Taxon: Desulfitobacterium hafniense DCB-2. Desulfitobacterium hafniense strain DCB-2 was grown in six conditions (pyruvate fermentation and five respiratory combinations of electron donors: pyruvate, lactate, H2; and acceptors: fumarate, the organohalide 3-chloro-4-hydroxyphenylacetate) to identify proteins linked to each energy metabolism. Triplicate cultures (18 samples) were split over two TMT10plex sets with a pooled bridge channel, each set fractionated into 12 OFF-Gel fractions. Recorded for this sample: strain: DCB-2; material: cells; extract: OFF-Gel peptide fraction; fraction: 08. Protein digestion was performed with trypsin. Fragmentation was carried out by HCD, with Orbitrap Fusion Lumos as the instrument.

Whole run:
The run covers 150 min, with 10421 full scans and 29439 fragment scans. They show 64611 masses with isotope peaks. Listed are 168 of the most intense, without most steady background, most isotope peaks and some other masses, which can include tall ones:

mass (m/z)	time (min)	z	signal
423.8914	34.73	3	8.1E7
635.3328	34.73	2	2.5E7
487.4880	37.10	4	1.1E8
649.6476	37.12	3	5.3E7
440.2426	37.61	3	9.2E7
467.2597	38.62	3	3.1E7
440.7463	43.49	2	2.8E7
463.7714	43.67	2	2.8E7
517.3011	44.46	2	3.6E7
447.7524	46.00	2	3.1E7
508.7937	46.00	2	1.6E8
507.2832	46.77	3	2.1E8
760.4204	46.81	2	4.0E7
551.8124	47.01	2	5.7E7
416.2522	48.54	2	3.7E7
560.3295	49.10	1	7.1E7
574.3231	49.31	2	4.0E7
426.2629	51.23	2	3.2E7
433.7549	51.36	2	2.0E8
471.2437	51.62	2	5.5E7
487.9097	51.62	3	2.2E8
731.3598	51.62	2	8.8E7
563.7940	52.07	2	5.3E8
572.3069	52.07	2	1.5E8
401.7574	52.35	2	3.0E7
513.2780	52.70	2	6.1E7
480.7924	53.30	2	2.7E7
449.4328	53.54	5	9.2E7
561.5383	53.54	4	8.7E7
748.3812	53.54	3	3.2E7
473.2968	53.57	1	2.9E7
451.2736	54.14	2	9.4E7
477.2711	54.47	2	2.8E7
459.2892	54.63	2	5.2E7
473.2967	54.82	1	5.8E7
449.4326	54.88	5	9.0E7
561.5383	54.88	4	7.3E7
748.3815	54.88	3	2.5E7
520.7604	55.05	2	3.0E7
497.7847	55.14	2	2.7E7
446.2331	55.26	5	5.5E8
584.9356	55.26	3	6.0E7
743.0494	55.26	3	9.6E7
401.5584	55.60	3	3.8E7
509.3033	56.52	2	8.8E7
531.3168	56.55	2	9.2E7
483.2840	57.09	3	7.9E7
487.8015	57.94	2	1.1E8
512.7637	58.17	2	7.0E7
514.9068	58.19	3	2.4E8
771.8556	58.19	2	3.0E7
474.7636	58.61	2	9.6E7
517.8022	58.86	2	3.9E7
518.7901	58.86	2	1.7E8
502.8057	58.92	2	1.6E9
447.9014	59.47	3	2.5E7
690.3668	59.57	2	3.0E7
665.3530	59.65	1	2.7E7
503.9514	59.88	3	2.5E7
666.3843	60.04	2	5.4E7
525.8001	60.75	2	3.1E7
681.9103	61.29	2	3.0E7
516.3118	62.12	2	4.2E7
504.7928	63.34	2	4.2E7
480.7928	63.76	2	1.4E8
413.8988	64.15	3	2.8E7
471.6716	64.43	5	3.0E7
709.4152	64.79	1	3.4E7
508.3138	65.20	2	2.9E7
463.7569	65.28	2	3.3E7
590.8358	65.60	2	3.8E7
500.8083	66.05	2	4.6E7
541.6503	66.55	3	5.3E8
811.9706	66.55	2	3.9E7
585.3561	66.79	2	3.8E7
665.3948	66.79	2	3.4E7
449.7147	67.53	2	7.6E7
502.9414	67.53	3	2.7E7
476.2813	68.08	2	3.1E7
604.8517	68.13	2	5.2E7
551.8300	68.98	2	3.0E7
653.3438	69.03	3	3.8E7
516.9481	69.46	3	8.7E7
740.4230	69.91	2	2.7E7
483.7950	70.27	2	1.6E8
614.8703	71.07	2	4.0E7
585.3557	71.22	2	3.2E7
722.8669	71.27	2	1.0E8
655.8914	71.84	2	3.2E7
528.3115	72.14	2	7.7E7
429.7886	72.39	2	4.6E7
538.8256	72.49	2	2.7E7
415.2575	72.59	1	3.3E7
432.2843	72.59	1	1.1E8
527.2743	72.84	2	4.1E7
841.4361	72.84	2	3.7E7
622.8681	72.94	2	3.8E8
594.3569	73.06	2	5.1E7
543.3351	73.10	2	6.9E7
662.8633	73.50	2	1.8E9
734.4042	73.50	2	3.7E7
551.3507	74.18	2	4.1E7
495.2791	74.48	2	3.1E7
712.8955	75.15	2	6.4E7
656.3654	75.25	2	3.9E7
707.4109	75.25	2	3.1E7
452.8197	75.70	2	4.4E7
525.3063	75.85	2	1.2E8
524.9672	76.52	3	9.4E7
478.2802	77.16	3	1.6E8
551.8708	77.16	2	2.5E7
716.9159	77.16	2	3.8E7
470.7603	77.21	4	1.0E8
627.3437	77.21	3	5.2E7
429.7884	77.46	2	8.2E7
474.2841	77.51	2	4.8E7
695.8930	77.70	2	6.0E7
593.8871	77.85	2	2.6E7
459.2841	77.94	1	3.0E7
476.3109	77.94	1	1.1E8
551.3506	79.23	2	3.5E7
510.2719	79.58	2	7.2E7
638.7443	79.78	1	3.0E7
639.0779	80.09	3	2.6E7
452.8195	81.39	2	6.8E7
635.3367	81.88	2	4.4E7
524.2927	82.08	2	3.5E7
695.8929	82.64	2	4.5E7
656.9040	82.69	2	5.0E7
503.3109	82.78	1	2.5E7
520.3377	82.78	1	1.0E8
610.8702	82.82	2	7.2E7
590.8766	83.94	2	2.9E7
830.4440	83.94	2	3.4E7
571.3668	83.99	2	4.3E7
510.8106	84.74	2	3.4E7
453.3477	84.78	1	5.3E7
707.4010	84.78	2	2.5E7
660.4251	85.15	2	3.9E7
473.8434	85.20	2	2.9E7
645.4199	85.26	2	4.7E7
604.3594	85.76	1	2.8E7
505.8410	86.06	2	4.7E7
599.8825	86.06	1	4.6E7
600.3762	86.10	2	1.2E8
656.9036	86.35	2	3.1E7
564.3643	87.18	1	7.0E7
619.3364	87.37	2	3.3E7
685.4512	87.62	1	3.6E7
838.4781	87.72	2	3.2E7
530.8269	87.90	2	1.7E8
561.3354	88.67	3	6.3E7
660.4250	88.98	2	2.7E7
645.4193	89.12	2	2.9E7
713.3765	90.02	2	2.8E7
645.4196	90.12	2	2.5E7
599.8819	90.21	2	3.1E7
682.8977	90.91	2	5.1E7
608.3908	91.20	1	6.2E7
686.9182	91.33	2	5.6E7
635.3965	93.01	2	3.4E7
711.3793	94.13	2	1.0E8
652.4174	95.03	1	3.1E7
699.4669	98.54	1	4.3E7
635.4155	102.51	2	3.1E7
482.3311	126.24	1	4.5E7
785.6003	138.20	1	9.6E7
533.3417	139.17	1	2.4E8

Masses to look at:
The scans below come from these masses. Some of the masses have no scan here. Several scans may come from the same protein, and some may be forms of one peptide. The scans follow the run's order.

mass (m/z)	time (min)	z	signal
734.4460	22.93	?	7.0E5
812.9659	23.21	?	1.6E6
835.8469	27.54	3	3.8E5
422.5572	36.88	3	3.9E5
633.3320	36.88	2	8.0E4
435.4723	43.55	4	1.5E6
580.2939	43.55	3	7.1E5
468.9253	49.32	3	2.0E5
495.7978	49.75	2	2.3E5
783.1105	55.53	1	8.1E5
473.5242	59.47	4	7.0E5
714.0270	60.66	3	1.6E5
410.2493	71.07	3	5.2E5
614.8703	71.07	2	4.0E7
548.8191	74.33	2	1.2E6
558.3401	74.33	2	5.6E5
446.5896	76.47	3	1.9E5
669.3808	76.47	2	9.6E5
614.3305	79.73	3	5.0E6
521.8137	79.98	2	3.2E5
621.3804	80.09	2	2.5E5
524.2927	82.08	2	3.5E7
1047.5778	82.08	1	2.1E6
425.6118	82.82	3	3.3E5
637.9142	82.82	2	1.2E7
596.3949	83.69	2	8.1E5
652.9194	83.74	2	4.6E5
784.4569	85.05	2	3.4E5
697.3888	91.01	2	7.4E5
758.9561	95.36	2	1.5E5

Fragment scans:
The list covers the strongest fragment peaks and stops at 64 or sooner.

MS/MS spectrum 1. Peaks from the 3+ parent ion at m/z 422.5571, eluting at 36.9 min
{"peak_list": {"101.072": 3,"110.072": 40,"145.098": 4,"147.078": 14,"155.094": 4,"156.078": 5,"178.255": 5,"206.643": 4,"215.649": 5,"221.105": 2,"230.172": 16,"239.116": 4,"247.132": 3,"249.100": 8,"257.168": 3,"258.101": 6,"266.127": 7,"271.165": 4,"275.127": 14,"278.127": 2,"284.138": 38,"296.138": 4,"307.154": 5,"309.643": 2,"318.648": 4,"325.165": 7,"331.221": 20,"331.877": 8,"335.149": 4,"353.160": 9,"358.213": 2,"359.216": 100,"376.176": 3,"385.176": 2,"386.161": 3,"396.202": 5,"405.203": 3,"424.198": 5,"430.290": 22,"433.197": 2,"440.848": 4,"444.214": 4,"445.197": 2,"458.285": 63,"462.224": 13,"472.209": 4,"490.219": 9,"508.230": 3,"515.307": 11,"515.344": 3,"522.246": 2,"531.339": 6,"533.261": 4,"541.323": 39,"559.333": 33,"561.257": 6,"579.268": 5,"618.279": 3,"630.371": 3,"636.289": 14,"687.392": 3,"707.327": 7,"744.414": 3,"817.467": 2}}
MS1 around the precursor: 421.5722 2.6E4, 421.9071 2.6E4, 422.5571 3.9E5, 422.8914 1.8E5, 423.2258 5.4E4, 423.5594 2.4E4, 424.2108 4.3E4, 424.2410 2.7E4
Ranked matches:
1) [+229.1629]-EVTAGGTHHQ	very strong
Fragment matches: {"y1": 147.078, "y2": 284.138, "y4": 522.246, "y5": 579.268, "y6": 636.289, "y6++": 318.648, "y7": 707.327, "b1": 359.216, "b2": 458.285, "b3": 559.333, "b4": 630.371, "b5": 687.392, "b6": 744.414, "y2-H2O": 266.127, "y5-H2O": 561.257, "y6-H2O": 618.279, "y6-H2O++": 309.643, "b3-H2O": 541.323, "a1": 331.221, "a2": 430.290, "a3": 531.339, "internal TH-H2O": 221.105, "internal TH": 239.116, "internal HH-CO": 247.132, "internal HH": 275.127, "internal GTH-H2O": 278.127, "internal GTH": 296.138, "internal GGTH": 353.160, "internal THH": 376.176, "internal GTHH": 433.197, "Q immonium": 101.072, "H immonium": 110.072, "whole tag": 230.172}

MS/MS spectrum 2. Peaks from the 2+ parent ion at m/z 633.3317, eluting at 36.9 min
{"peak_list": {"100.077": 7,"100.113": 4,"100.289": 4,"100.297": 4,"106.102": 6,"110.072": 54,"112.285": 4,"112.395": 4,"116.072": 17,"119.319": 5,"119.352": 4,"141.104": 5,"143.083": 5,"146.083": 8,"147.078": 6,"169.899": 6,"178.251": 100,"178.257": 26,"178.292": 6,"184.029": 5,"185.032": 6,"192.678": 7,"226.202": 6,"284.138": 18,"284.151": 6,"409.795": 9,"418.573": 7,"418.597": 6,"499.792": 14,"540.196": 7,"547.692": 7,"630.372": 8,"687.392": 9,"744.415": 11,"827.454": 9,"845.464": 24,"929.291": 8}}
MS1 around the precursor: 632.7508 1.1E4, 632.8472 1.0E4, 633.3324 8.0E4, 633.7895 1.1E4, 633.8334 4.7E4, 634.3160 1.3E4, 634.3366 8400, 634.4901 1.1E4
The same neutral mass as scan 1, at another charge and at about the same time. Shared peaks include scan 1's b4, b5, b6, y1 and y2.
Ranked matches:
1) [+229.1629]-EVTAGGTHHQ	very strong
Fragment matches: {"y1": 147.078, "y2": 284.138, "b4": 630.372, "b5": 687.392, "b6": 744.415, "b7": 845.464, "b7-H2O": 827.454, "H immonium": 110.072}

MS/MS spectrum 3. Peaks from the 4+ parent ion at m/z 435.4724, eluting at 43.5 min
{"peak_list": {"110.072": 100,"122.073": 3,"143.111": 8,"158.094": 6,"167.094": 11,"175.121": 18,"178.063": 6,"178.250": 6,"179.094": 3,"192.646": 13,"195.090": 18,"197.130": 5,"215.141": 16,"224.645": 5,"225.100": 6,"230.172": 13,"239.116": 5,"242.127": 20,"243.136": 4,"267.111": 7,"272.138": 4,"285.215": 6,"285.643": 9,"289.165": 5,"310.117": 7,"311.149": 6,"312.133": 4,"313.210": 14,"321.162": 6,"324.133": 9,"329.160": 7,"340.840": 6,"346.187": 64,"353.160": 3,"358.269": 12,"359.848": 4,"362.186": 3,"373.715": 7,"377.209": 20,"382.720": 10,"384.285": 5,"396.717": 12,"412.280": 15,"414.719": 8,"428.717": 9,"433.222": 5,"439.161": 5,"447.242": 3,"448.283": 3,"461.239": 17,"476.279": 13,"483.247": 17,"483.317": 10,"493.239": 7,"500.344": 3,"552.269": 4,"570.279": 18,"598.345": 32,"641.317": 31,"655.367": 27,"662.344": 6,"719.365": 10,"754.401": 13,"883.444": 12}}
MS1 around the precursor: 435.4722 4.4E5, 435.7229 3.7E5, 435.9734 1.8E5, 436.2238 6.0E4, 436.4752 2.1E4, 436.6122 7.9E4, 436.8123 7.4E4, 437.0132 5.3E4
Ranked matches:
1) [+229.1629]-M[+15.9949]VADGHEIASHGNR	very strong
Fragment matches: {"y1": 175.121, "y2": 289.165, "y3": 346.187, "y4": 483.247, "y4++": 242.127, "y5": 570.279, "y5++": 285.643, "y6": 641.317, "y6++": 321.162, "y7": 754.401, "y8": 883.444, "y9+++": 340.840, "y10+++": 359.848, "b1": 377.209, "b2": 476.279, "b4": 662.344, "b5": 719.365, "b6++": 428.717, "b7++": 493.239, "y1-NH3": 158.094, "y2-NH3": 272.138, "y3-NH3": 329.160, "y5-H2O": 552.269, "y8-H2O++": 433.222, "b2-CH4SO": 412.280, "b3-CH4SO": 483.317, "b4-CH4SO": 598.345, "b5-CH4SO": 655.367, "a2": 448.283, "internal GH-CO": 167.094, "internal GH": 195.090, "internal EI-CO": 215.141, "internal SH": 225.100, "internal HE-CO": 239.116, "internal EI": 243.136, "internal HE": 267.111, "internal DGH": 310.117, "internal GHE": 324.133, "internal ASHG": 353.160, "internal DGHE": 439.161, "H immonium": 110.072, "whole tag": 230.172}

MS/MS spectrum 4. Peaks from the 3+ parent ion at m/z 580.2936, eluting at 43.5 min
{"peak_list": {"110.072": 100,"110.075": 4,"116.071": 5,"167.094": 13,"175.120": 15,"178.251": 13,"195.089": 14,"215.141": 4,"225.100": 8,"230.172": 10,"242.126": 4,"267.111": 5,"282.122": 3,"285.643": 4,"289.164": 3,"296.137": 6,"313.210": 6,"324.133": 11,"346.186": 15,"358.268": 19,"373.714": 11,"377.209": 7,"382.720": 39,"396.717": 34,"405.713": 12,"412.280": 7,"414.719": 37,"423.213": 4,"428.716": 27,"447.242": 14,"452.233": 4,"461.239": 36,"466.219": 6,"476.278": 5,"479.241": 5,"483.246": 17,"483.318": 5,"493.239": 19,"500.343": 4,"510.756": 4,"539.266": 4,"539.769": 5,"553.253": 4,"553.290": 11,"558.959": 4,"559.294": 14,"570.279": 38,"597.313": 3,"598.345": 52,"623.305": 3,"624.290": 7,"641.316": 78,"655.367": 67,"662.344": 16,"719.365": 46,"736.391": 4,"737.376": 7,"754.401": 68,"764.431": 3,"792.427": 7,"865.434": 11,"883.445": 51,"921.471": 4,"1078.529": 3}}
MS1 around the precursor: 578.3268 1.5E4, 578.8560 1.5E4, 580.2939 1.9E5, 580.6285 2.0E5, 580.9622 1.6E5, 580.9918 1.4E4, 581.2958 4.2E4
Same neutral mass as scan 3, in a different charge state and at about the same time. The peaks in common include that scan's y3, y4, y4++, y5, y5++, y6, y7 and y8.
Ranked matches:
1) [+229.1629]-M[+15.9949]VADGHEIASHGNR	very strong
Fragment matches: {"y1": 175.120, "y2": 289.164, "y3": 346.186, "y4": 483.246, "y4++": 242.126, "y5": 570.279, "y5++": 285.643, "y6": 641.316, "y7": 754.401, "y8": 883.445, "y9++": 510.756, "y10++": 539.266, "b1": 377.209, "b2": 476.278, "b4": 662.344, "b5": 719.365, "b6++": 428.716, "b7++": 493.239, "y4-NH3": 466.219, "y5-NH3": 553.253, "y6-H2O": 623.305, "y6-NH3": 624.290, "y7-H2O": 736.391, "y7-NH3": 737.376, "y8-H2O": 865.434, "b2-CH4SO": 412.280, "b3-CH4SO": 483.318, "b4-CH4SO": 598.345, "b5-CH4SO": 655.367, "b6-CH4SO": 792.427, "b7-CH4SO": 921.471, "precursor-CH4SO+++": 558.959, "internal GH-CO": 167.094, "internal GH": 195.089, "internal SH": 225.100, "internal HE": 267.111, "internal SHG": 282.122, "internal ASH": 296.137, "internal GHE": 324.133, "H immonium": 110.072, "whole tag": 230.172, "y10++ isotope": 539.769}

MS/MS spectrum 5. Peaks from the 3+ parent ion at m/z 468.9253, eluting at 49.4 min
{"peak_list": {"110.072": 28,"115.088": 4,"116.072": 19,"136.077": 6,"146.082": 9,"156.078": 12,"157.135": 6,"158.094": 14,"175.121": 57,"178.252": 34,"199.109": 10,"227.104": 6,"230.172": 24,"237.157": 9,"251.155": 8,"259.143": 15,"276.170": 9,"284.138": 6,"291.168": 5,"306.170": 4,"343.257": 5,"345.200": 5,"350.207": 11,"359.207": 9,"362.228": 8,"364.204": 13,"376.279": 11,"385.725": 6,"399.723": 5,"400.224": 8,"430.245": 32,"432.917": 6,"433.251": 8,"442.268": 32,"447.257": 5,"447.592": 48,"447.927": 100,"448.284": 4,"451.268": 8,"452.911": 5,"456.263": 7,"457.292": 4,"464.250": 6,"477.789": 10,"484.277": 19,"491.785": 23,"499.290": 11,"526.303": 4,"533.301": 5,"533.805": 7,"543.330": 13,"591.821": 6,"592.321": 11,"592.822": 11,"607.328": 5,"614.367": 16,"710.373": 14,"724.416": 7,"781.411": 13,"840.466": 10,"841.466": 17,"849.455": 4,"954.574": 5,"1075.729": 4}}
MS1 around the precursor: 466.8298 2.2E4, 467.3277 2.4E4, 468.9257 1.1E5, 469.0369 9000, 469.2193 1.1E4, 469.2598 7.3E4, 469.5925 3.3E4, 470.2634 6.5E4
Ranked matches:
1) [+229.1629]-DRPEAIAM[+15.9949]TR	very strong
Fragment matches: {"y1": 175.121, "y2": 276.170, "y5": 607.328, "b1": 345.200, "b2++": 251.155, "b4++": 364.204, "b5++": 399.723, "b6++": 456.263, "b7++": 491.785, "y1-NH3": 158.094, "y2-NH3": 259.143, "y3-CH4SO": 359.207, "y4-CH4SO": 430.245, "y5-CH4SO": 543.330, "y6-CH4SO": 614.367, "y8-CH4SO": 840.466, "b2-NH3": 484.277, "b3-NH3++": 291.168, "b4-NH3": 710.373, "b5-NH3": 781.411, "b6-H2O++": 447.257, "precursor-CH4SO+++": 447.592, "whole tag": 230.172}

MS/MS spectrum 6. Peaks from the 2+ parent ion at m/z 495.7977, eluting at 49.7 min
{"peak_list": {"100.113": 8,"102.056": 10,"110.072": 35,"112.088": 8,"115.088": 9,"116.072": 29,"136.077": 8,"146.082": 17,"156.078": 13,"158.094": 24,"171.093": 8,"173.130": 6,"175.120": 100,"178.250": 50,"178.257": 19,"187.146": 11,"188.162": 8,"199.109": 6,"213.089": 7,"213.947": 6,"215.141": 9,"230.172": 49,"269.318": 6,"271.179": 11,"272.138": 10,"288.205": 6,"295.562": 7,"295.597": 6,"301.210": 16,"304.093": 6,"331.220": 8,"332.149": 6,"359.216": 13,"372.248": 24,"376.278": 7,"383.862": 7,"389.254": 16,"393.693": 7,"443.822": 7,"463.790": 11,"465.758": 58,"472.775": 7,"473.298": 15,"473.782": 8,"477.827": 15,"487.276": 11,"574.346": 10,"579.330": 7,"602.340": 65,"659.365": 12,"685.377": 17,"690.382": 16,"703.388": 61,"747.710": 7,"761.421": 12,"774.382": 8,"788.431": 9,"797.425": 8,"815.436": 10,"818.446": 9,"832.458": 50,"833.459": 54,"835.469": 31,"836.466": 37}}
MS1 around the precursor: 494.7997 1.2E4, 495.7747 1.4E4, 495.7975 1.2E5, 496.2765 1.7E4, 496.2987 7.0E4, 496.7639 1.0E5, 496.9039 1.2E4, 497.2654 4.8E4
Ranked matches:
1) [+229.1629]-AATETIR	very strong
Fragment matches: {"y1": 175.120, "y2": 288.205, "y3": 389.254, "y6": 690.382, "b1": 301.210, "b2": 372.248, "b3": 473.298, "b4": 602.340, "b5": 703.388, "y1-NH3": 158.094, "y2-NH3": 271.179, "b5-H2O": 685.377, "a4": 574.346, "internal TET": 332.149, "E immonium": 102.056, "R-NH3 immonium": 112.088, "whole tag": 230.172}

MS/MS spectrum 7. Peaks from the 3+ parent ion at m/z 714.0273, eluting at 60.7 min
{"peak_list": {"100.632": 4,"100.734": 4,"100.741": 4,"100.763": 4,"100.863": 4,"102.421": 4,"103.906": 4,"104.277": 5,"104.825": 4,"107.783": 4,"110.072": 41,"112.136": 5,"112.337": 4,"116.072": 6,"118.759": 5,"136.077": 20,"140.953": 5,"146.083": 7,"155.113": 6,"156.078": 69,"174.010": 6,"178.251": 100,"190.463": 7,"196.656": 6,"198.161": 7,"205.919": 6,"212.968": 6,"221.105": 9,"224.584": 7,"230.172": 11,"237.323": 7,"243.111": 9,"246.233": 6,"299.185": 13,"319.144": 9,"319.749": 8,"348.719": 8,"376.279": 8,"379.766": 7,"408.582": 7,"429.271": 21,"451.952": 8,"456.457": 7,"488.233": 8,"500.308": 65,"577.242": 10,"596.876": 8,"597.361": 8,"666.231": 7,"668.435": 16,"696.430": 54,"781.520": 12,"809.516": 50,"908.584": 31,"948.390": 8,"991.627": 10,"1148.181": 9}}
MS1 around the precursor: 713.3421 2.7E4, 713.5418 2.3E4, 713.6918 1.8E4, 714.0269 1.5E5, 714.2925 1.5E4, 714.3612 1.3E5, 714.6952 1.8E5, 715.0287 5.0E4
Ranked matches:
1) [+229.1629]-AQAPVIVM[+15.9949]HNQEGSNYH	strong
2) [+229.1629]-AQAPVIVMH[+15.9949]NQEGSNYH	very weak
These differ only in where the modification sits.
Fragment matches, assuming the first: {"y1": 156.078, "y2": 319.144, "y5": 577.242, "y8": 948.390, "b2": 429.271, "b3": 500.308, "b4": 597.361, "b5": 696.430, "b6": 809.516, "b7": 908.584, "b8-CH4SO": 991.627, "a5": 668.435, "a6": 781.520, "internal NQ": 243.111, "H immonium": 110.072, "Y immonium": 136.077, "whole tag": 230.172}

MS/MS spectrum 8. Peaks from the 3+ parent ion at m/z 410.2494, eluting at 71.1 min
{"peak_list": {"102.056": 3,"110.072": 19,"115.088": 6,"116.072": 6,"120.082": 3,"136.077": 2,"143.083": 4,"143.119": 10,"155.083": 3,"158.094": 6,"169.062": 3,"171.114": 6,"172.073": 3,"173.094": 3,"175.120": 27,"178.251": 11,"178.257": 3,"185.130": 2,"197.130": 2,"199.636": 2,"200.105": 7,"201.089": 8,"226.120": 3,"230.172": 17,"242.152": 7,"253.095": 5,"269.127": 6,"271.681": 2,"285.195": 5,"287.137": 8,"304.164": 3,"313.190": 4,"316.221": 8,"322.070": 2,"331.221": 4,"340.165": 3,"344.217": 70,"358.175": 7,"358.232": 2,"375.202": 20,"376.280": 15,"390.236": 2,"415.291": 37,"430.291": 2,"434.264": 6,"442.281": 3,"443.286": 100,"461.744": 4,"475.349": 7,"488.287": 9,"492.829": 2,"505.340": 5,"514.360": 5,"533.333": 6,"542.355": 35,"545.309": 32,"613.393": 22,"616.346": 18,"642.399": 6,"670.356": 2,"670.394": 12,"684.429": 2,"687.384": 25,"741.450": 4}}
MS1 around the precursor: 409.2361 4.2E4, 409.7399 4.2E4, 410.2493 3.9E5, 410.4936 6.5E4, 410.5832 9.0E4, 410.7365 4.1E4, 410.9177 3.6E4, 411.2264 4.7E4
Ranked matches:
1) [+229.1629]-NVVAAGLAER	very strong
Fragment matches: {"y1": 175.120, "y2": 304.164, "y3": 375.202, "y4": 488.287, "y5": 545.309, "y6": 616.346, "y7": 687.384, "b1": 344.217, "b2": 443.286, "b3": 542.355, "b4": 613.393, "b5": 684.429, "b6": 741.450, "y1-NH3": 158.094, "y2-NH3": 287.137, "y3-NH3": 358.175, "y7-NH3": 670.356, "y9-H2O++": 434.264, "a1": 316.221, "a2": 415.291, "a3": 514.360, "internal AA-CO": 115.088, "internal AA": 143.083, "internal VA-CO": 143.119, "internal VA": 171.114, "internal AE-CO": 173.094, "internal LA": 185.130, "internal AAG": 200.105, "internal AE": 201.089, "internal VAA": 242.152, "internal AAGL": 313.190, "E immonium": 102.056, "whole tag": 230.172}

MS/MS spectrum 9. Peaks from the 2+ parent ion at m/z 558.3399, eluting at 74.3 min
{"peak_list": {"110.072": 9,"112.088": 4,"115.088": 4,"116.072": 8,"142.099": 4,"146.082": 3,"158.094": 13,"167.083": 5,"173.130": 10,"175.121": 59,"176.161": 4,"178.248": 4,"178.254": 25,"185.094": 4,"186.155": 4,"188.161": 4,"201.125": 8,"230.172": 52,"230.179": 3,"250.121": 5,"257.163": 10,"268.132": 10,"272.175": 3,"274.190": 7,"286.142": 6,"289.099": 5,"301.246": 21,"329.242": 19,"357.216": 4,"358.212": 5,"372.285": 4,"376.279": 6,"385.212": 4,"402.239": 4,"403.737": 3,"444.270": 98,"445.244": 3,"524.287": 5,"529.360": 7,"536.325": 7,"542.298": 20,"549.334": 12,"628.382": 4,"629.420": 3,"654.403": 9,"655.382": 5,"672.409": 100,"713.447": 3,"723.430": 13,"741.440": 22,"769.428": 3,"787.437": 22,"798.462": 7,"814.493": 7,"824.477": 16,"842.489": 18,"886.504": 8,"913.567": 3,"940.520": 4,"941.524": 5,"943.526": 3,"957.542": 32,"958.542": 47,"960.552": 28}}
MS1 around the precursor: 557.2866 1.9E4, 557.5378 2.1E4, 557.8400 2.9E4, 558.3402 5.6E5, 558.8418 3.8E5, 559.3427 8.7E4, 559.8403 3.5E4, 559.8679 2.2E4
Ranked matches:
1) [+229.1629]-VDIPSTVR	very strong
Fragment matches: {"y1": 175.121, "y2": 274.190, "y6": 672.409, "y7": 787.437, "b1": 329.242, "b2": 444.270, "b4": 654.403, "b5": 741.440, "b6": 842.489, "y1-NH3": 158.094, "y2-NH3": 257.163, "y3-NH3": 358.212, "y4-NH3": 445.244, "y5-NH3": 542.298, "y6-NH3": 655.382, "y7-H2O": 769.428, "b5-H2O": 723.430, "b6-H2O": 824.477, "a1": 301.246, "a3": 529.360, "a5": 713.447, "a6": 814.493, "precursor-H2O++": 549.334, "internal PS-H2O": 167.083, "internal TV-CO": 173.130, "internal PS": 185.094, "internal TV": 201.125, "internal PST-H2O": 268.132, "internal PST": 286.142, "internal PSTV": 385.212, "R-NH3 immonium": 112.088, "whole tag": 230.172}

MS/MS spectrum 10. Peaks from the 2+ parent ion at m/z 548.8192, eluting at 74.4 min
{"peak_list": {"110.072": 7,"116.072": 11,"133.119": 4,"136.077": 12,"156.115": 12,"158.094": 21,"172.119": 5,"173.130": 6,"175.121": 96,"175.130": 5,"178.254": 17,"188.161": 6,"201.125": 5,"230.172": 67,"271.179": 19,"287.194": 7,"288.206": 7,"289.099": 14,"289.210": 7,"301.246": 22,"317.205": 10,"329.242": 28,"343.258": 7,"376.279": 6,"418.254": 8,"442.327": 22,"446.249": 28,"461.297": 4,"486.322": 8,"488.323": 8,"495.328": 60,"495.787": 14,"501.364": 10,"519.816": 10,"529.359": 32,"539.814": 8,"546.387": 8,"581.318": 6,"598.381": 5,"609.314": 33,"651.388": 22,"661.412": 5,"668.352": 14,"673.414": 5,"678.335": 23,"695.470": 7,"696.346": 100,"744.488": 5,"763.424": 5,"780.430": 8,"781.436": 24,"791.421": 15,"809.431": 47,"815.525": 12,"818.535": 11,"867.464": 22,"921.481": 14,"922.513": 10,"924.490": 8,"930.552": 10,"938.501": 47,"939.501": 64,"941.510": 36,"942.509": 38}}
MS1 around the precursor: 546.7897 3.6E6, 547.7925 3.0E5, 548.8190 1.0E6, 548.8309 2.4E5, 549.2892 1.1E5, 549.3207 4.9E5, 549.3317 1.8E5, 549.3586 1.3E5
Ranked matches:
1) [+229.1629]-SEYSLLR	very strong
Fragment matches: {"y1": 175.121, "y2": 288.206, "y4": 488.323, "y5": 651.388, "y6": 780.430, "b1": 317.205, "b2": 446.249, "b3": 609.314, "b4": 696.346, "b5": 809.431, "b6": 922.513, "y1-NH3": 158.094, "y2-NH3": 271.179, "b4-H2O": 678.335, "b5-H2O": 791.421, "a1": 289.210, "a2": 418.254, "a3": 581.318, "a4": 668.352, "a5": 781.436, "precursor-H2O++": 539.814, "internal SL-CO": 173.130, "internal SL": 201.125, "Y immonium": 136.077, "whole tag": 230.172}

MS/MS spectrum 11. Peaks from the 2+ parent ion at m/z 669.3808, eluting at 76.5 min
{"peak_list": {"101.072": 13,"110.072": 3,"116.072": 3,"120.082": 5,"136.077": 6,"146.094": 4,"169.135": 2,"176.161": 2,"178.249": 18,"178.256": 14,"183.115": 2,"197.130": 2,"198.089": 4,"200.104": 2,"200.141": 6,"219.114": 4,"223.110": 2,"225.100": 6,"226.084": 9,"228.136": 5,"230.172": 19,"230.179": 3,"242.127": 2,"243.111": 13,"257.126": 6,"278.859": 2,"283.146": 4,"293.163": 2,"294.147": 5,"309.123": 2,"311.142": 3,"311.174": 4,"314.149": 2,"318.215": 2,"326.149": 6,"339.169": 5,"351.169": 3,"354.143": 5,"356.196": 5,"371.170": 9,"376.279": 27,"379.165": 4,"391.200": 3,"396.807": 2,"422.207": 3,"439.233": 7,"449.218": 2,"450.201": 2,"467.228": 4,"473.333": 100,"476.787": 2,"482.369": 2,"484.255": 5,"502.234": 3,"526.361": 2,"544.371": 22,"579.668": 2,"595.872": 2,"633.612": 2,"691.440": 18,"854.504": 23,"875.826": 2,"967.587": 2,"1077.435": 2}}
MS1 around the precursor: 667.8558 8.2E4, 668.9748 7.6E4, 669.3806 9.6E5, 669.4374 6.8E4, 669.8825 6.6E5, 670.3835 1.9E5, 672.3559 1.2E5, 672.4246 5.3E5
Ranked matches:
1) GAQNIYFAPK[+229.1629]	very strong
Fragment matches: {"y1": 376.279, "y2": 473.333, "y3": 544.371, "y4": 691.440, "y5": 854.504, "y6": 967.587, "b3": 257.126, "b4": 371.170, "b5": 484.255, "y3-H2O": 526.361, "b4-NH3": 354.143, "b5-NH3": 467.228, "a2": 101.072, "internal AQ": 200.104, "internal NI-CO": 200.141, "internal FA": 219.114, "internal NI": 228.136, "internal QN": 243.111, "internal YF-CO": 283.146, "internal YF": 311.142, "internal AQN": 314.149, "internal QNI": 356.196, "internal NIY": 391.200, "F immonium": 120.082, "Y immonium": 136.077, "whole tag": 230.172}

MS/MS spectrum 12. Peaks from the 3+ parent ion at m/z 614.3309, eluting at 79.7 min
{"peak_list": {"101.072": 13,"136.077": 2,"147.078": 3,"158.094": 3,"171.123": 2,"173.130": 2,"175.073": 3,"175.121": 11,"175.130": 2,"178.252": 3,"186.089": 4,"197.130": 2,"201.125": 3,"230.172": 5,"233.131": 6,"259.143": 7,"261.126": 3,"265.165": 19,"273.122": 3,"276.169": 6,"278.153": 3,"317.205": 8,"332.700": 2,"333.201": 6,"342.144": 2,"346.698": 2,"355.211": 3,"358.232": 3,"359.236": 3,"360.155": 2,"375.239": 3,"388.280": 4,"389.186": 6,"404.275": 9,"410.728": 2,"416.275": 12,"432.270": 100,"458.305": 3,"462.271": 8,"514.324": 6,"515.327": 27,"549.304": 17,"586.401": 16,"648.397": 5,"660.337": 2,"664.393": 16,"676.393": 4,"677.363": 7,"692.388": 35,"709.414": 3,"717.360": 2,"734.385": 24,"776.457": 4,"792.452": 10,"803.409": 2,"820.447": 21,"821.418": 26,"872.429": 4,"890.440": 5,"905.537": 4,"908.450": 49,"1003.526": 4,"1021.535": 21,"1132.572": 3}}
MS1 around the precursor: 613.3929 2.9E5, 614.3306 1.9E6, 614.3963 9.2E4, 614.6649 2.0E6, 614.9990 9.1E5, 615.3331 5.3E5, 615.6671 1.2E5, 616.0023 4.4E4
Ranked matches:
1) [+229.1629]-SVP[+15.9949]YQLSSGQSSVTR	moderate
Fragment matches: {"y1": 175.121, "y2": 276.169, "y3": 375.239, "y4": 462.271, "y5": 549.304, "y6": 677.363, "y7": 734.385, "y8": 821.418, "y9": 908.450, "y10": 1021.535, "b1": 317.205, "b2": 416.275, "b4": 692.388, "b5": 820.447, "y1-NH3": 158.094, "y2-NH3": 259.143, "y6-NH3": 660.337, "y7-NH3": 717.360, "y9-H2O": 890.440, "y11-NH3": 1132.572, "a2": 388.280, "a4": 664.393, "a5": 792.452, "internal SS-CO": 147.078, "internal LS-CO": 173.130, "internal SS": 175.073, "internal GQ": 186.089, "internal LS": 201.125, "internal SGQ": 273.122, "internal SSGQ": 360.155, "Q immonium": 101.072, "Y immonium": 136.077, "whole tag": 230.172}

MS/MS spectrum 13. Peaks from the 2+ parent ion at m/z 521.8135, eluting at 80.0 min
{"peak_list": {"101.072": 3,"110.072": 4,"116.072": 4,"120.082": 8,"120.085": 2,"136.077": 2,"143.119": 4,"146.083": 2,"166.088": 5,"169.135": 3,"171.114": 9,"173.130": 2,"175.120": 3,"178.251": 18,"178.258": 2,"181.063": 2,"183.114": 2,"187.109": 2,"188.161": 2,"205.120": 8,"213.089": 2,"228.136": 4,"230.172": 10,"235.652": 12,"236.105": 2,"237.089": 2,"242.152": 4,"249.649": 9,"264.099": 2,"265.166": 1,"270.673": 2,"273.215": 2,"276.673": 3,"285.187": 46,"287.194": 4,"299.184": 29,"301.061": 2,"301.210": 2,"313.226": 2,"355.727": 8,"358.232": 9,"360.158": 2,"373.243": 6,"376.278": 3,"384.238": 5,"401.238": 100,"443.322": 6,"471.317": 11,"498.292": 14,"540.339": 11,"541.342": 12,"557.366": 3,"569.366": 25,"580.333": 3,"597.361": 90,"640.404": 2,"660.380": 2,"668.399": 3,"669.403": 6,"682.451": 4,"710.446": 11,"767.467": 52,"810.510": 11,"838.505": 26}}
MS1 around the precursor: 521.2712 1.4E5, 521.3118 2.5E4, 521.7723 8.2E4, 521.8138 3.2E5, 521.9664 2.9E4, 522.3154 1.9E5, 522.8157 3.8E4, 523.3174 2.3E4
Ranked matches:
1) [+229.1629]-GNPVIGAVS	very strong
Fragment matches: {"y2": 205.120, "b1": 287.194, "b2": 401.238, "b3": 498.292, "b4": 597.361, "b5": 710.446, "b6": 767.467, "b7": 838.505, "y2-H2O": 187.109, "b4-NH3": 580.333, "a2": 373.243, "a4": 569.366, "a5": 682.451, "a7": 810.510, "internal IG-CO": 143.119, "internal IG": 171.114, "internal GAV": 228.136, "internal IGA": 242.152, "whole tag": 230.172}

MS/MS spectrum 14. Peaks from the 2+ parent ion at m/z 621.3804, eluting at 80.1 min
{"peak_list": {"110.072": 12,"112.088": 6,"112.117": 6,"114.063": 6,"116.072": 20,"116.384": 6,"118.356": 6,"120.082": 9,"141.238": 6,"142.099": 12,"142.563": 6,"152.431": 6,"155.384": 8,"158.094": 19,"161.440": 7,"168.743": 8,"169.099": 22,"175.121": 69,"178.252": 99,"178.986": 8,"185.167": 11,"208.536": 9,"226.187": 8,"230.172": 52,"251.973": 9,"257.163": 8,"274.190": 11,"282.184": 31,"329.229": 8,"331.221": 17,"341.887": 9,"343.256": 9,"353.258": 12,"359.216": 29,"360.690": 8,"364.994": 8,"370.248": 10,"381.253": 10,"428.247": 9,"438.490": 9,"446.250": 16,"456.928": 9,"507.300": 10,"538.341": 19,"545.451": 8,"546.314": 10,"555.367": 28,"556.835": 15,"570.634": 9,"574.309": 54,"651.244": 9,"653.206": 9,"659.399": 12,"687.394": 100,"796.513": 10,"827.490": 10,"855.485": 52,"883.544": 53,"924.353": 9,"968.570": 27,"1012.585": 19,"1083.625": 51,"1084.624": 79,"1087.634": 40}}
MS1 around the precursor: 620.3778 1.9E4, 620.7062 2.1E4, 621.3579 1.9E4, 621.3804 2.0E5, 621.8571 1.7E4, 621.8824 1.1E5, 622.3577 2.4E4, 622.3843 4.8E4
Ranked matches:
1) [+229.1629]-ESQLPALVR	very strong
Fragment matches: {"y1": 175.121, "y2": 274.190, "y5": 555.367, "y7": 796.513, "y8": 883.544, "b1": 359.216, "b2": 446.250, "b3": 574.309, "b4": 687.394, "b6": 855.485, "b7": 968.570, "y1-NH3": 158.094, "y2-NH3": 257.163, "y3-NH3": 370.248, "y5-NH3": 538.341, "a1": 331.221, "a3": 546.314, "a4": 659.399, "a6": 827.490, "internal PA": 169.099, "internal LPA": 282.184, "internal PALV": 381.253, "R-NH3 immonium": 112.088, "whole tag": 230.172}

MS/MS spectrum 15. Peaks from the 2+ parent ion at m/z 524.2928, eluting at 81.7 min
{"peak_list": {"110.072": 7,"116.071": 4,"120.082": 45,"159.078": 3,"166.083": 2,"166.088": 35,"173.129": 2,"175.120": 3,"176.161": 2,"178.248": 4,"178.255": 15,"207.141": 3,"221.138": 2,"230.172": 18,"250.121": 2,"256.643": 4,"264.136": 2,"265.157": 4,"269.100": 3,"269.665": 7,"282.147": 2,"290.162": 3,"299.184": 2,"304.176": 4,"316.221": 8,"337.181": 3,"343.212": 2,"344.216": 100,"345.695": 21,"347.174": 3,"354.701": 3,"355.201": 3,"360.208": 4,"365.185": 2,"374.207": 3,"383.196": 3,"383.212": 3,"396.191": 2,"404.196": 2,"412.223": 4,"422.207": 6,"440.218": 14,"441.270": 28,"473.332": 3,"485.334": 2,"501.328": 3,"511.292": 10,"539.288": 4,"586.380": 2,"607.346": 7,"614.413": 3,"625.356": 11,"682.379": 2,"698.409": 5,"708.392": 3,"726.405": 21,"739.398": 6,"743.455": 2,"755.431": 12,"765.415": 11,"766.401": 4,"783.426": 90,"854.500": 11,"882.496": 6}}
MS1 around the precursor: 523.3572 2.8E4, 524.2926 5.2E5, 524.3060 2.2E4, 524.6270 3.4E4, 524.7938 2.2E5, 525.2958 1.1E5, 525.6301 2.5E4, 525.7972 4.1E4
Ranked matches:
1) [+229.1629]-NPPSTGVF	very strong
Fragment matches: {"y1": 166.088, "y2": 265.157, "b1": 344.216, "b2": 441.270, "b4": 625.356, "b5": 726.405, "b6": 783.426, "b7": 882.496, "b4-H2O": 607.346, "b5-H2O": 708.392, "b6-H2O": 765.415, "b6-NH3": 766.401, "a1": 316.221, "a5": 698.409, "a6": 755.431, "a7": 854.500, "internal TG": 159.078, "internal PPS-H2O": 264.136, "internal PPS": 282.147, "internal PPST": 383.196, "internal PPSTG": 440.218, "internal PPSTGV": 539.288, "F immonium": 120.082, "whole tag": 230.172}

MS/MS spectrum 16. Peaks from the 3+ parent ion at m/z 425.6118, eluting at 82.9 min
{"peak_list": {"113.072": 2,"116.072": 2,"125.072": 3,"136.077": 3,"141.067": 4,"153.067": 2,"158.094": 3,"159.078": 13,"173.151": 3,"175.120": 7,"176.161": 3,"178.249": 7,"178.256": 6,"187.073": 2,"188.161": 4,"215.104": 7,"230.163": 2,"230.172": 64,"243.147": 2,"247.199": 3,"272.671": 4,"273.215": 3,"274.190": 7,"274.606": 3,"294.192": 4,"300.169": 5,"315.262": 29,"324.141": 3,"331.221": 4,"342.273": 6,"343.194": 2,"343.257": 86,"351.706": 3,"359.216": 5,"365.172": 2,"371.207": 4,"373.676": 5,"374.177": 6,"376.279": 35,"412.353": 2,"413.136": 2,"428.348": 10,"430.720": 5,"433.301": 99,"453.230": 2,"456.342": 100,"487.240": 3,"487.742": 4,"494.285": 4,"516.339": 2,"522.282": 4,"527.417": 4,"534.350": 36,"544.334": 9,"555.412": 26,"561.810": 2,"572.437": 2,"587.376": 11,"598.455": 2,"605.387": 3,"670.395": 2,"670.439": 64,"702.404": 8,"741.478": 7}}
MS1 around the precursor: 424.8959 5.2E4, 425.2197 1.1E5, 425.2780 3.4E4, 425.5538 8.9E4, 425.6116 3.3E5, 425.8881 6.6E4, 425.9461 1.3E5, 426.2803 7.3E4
Ranked matches:
1) [+229.1629]-ILVN[+0.9840]ATGK[+229.1629]	very strong
Fragment matches: {"y1": 376.279, "y2": 433.301, "y3": 534.350, "y4": 605.387, "b1": 343.257, "b2": 456.342, "b3": 555.412, "b4": 670.439, "b5": 741.478, "y3-H2O": 516.339, "y4-H2O": 587.376, "y4-H2O++": 294.192, "y5-H2O": 702.404, "y5-H2O++": 351.706, "a1": 315.262, "a2": 428.348, "a3": 527.417, "internal TG-H2O": 141.067, "internal TG": 159.078, "internal N[+0.9840]A": 187.073, "internal VN[+0.9840]": 215.104, "whole tag": 230.172}

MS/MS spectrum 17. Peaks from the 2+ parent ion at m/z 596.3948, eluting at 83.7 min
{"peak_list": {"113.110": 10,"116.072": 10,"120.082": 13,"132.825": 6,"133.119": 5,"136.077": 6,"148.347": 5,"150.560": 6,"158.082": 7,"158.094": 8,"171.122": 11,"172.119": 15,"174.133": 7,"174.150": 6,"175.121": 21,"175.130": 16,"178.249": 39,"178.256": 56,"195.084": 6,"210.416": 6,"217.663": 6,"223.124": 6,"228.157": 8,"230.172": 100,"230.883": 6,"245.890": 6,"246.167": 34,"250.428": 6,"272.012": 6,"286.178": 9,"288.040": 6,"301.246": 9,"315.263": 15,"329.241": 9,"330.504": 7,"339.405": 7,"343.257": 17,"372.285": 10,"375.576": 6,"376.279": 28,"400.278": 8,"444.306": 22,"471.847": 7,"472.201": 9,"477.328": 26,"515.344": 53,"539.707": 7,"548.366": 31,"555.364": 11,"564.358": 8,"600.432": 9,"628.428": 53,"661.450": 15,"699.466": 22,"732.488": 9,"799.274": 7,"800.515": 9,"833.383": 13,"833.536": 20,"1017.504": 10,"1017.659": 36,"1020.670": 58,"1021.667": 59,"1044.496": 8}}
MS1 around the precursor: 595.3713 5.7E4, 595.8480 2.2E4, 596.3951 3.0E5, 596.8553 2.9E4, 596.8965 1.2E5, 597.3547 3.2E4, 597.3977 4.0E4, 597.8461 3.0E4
Ranked matches:
1) [+229.1629]-VVSLSTK[+229.1629]	strong
Fragment matches: {"y1": 376.279, "y2": 477.328, "y3": 564.358, "b1": 329.241, "b3": 515.344, "b4": 628.428, "a1": 301.246, "a4": 600.432, "whole tag": 230.172}

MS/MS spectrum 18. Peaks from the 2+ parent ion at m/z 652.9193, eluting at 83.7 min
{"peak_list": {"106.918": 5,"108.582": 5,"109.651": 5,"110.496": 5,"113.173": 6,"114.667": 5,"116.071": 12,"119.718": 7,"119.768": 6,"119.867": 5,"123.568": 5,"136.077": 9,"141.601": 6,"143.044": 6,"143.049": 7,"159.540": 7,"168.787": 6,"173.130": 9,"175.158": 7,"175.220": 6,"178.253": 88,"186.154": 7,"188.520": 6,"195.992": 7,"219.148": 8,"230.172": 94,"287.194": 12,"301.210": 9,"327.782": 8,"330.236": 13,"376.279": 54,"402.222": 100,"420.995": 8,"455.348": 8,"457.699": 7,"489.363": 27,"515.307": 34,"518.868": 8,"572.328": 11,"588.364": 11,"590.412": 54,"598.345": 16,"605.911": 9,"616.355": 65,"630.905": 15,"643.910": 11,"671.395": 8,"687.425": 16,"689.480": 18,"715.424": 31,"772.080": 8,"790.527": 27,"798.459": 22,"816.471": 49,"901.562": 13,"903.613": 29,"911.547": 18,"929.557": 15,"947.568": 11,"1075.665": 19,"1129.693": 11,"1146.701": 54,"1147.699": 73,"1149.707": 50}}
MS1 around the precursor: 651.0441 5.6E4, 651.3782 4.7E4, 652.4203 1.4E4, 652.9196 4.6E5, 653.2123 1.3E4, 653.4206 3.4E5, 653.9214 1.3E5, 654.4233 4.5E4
Ranked matches:
1) [+229.1629]-GN[+0.9840]LTVTIK[+229.1629]	very strong
Fragment matches: {"y1": 376.279, "y2": 489.363, "y3": 590.412, "y4": 689.480, "y5": 790.527, "y6": 903.613, "b1": 287.194, "b2": 402.222, "b3": 515.307, "b4": 616.355, "b5": 715.424, "b6": 816.471, "b7": 929.557, "b4-H2O": 598.345, "b6-H2O": 798.459, "b7-H2O": 911.547, "a4": 588.364, "a5": 687.425, "a7": 901.562, "precursor-H2O++": 643.910, "whole tag": 230.172}

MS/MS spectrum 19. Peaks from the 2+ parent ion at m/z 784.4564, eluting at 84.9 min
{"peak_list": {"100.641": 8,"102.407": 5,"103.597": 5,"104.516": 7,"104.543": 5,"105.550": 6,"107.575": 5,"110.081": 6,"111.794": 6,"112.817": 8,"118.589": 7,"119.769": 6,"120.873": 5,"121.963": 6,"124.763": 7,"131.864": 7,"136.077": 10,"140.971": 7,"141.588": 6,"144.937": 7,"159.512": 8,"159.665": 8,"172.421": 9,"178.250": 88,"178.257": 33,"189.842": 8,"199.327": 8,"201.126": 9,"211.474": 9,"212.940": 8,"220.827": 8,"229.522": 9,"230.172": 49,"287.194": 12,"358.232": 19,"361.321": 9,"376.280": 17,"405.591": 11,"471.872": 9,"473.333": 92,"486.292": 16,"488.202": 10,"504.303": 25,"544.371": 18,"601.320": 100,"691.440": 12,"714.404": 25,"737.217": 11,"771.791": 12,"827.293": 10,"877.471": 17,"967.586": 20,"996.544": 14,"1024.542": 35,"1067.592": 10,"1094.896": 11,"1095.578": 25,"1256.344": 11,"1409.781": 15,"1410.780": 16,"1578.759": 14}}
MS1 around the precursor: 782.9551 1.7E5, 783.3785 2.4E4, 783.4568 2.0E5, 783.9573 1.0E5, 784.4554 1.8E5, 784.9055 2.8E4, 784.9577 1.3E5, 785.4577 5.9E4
Against scan 11, this peptide measures about 230.15 Da heavier. Shared peaks include scan 11's y1, y2, y3, y4 and y6. Shifted by that mass: that scan's b4 to 601.320, b5 to 714.404.
Ranked matches:
1) [+229.1629]-GAQN[+0.9840]IYFAPK[+229.1629]	very strong
Fragment matches: {"y1": 376.280, "y2": 473.333, "y3": 544.371, "y4": 691.440, "y6": 967.586, "b1": 287.194, "b2": 358.232, "b3": 486.292, "b4": 601.320, "b5": 714.404, "b6": 877.471, "b7": 1024.542, "b8": 1095.578, "a7": 996.544, "Y immonium": 136.077, "whole tag": 230.172}

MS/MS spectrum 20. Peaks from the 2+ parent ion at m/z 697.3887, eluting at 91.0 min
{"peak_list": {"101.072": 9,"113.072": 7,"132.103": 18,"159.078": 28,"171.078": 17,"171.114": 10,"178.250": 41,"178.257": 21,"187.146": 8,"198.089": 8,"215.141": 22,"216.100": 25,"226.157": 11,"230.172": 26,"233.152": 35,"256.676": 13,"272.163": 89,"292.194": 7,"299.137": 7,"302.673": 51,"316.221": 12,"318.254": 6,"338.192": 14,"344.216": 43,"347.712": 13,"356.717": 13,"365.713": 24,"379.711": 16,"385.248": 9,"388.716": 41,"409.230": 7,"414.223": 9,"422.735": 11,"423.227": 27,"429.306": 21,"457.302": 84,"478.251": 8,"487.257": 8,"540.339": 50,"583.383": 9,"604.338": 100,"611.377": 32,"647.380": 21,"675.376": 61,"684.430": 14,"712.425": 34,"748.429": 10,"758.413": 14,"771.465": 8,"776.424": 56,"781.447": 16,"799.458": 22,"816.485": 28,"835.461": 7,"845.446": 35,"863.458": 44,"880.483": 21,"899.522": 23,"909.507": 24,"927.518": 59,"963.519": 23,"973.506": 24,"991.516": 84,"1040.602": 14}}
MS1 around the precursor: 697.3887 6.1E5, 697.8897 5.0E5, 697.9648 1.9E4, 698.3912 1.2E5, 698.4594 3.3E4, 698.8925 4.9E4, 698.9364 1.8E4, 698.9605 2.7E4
Ranked matches:
1) [+229.1629]-NLM[+15.9949]ATSQIGTL	very strong
Fragment matches: {"y1": 132.103, "y2": 233.152, "b1": 344.216, "b2": 457.302, "b3": 604.338, "b4": 675.376, "b5": 776.424, "b6": 863.458, "b7": 991.516, "y2-H2O": 215.141, "y3-H2O": 272.163, "y4-H2O": 385.248, "b3-CH4SO": 540.339, "b4-CH4SO": 611.377, "b5-CH4SO": 712.425, "b5-H2O": 758.413, "b6-CH4SO": 799.458, "b6-H2O": 845.446, "b7-CH4SO": 927.518, "b7-H2O": 973.506, "b8-CH4SO": 1040.602, "a1": 316.221, "a2": 429.306, "a4": 647.380, "a5": 748.429, "a6": 835.461, "a7": 963.519, "internal GT": 159.078, "internal IG": 171.114, "internal SQ-H2O": 198.089, "internal SQ": 216.100, "Q immonium": 101.072, "whole tag": 230.172}

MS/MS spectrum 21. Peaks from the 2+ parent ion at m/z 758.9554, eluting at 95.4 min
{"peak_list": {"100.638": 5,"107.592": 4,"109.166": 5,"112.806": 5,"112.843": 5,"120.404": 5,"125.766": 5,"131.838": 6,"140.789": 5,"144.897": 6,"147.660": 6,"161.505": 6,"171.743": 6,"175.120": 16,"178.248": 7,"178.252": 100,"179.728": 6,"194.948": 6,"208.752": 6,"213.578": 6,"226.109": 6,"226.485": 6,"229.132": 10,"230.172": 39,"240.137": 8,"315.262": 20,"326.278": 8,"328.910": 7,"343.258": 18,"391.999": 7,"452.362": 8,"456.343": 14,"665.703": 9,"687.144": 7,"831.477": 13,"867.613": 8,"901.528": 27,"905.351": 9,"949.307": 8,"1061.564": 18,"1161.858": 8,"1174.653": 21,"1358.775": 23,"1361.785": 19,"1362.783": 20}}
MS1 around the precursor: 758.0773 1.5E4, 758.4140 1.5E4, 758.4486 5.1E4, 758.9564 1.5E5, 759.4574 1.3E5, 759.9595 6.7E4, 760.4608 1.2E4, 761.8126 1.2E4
Ranked matches:
1) [+229.1629]-LLTETGGLSGLAR	strong
Fragment matches: {"y1": 175.120, "y9": 831.477, "y11": 1061.564, "y12": 1174.653, "b1": 343.258, "b2": 456.343, "b7": 901.528, "y2-NH3": 229.132, "a1": 315.262, "whole tag": 230.172}

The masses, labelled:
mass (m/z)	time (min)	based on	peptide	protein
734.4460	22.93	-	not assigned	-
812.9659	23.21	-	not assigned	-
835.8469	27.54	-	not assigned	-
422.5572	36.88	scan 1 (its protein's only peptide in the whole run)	[+229.1629]-EVTAGGTHHQ	Succinate--CoA ligase (ADP-forming) (B8FRW4) (rests on one peptide)
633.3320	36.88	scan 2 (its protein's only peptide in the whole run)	[+229.1629]-EVTAGGTHHQ	Succinate--CoA ligase (ADP-forming) (B8FRW4) (rests on one peptide)
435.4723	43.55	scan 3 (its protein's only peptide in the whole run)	[+229.1629]-M[+15.9949]VADGHEIASHGNR	Polysaccharide deacetylase (B8FYW2) (rests on one peptide)
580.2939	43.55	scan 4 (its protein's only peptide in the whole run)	[+229.1629]-M[+15.9949]VADGHEIASHGNR	Polysaccharide deacetylase (B8FYW2) (rests on one peptide)
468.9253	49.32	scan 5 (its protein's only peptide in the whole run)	[+229.1629]-DRPEAIAM[+15.9949]TR	carB (rests on one peptide)
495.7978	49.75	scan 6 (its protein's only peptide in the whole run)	[+229.1629]-AATETIR	Cyclic nucleotide-binding protein (B8G1E0) (rests on one peptide)
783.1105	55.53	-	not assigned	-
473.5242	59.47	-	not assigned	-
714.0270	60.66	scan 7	[+229.1629]-AQAPVIVM[+15.9949]HNQEGSNYH (site uncertain)	Dihydropteroate synthase (B8FZD6)
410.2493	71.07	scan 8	[+229.1629]-NVVAAGLAER	metK
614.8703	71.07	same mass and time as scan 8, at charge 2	[+229.1629]-NVVAAGLAER	metK
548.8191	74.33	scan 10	[+229.1629]-SEYSLLR	Alanine dehydrogenase (B8FRW7)
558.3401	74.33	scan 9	[+229.1629]-VDIPSTVR	metK
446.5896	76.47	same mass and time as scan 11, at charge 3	GAQNIYFAPK[+229.1629]	Putative cell wall binding repeat 2-containing protein (B8FWI6)
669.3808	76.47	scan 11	GAQNIYFAPK[+229.1629]	Putative cell wall binding repeat 2-containing protein (B8FWI6)
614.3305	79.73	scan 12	[+229.1629]-SVP[+15.9949]YQLSSGQSSVTR (uncertain)	Putative cell wall binding repeat 2-containing protein (B8FWI6), if the peptide is right
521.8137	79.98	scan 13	[+229.1629]-GNPVIGAVS	Putative cell wall binding repeat 2-containing protein (B8FWI6)
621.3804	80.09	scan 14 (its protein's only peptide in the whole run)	[+229.1629]-ESQLPALVR	Molybdopterin oxidoreductase (B8FWS6) (rests on one peptide)
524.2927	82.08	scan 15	[+229.1629]-NPPSTGVF	Putative cell wall binding repeat 2-containing protein (B8FWI6)
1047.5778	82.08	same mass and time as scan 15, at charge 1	[+229.1629]-NPPSTGVF	Putative cell wall binding repeat 2-containing protein (B8FWI6)
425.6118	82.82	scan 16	[+229.1629]-ILVN[+0.9840]ATGK[+229.1629]	Putative cell wall binding repeat 2-containing protein (B8FWI6)
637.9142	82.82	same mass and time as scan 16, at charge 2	[+229.1629]-ILVN[+0.9840]ATGK[+229.1629]	Putative cell wall binding repeat 2-containing protein (B8FWI6)
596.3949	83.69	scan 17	[+229.1629]-VVSLSTK[+229.1629]	Dhaf_4352
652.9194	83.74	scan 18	[+229.1629]-GN[+0.9840]LTVTIK[+229.1629]	Putative cell wall binding repeat 2-containing protein (B8FWI6)
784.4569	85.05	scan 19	[+229.1629]-GAQN[+0.9840]IYFAPK[+229.1629]	Putative cell wall binding repeat 2-containing protein (B8FWI6)
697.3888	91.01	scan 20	[+229.1629]-NLM[+15.9949]ATSQIGTL	Putative cell wall binding repeat 2-containing protein (B8FWI6)
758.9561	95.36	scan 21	[+229.1629]-LLTETGGLSGLAR	Dhaf_4352

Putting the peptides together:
- Scans 8 and 9: 2 peptides of S-adenosylmethionine synthase (metK, B8FSB9). These scans cover residues 63-70 and 296-305 of its 396 residues.
- Scans 11, 13, 15, 16, 18, 19 and 20: 6 peptides of Putative cell wall binding repeat 2-containing protein (Dhaf_4483, B8FWI6). These scans cover residues 303-310, 494-504, 794-801, 936-944, 982-989 and 1063-1072 of its 1135 residues. Scan 12 may belong here too.
- Scans 17 and 21: 2 peptides of UPF0758 protein Dhaf_4352 (Dhaf_4352, B8FVF5). These scans cover residues 53-65 and 130-136 of its 227 residues.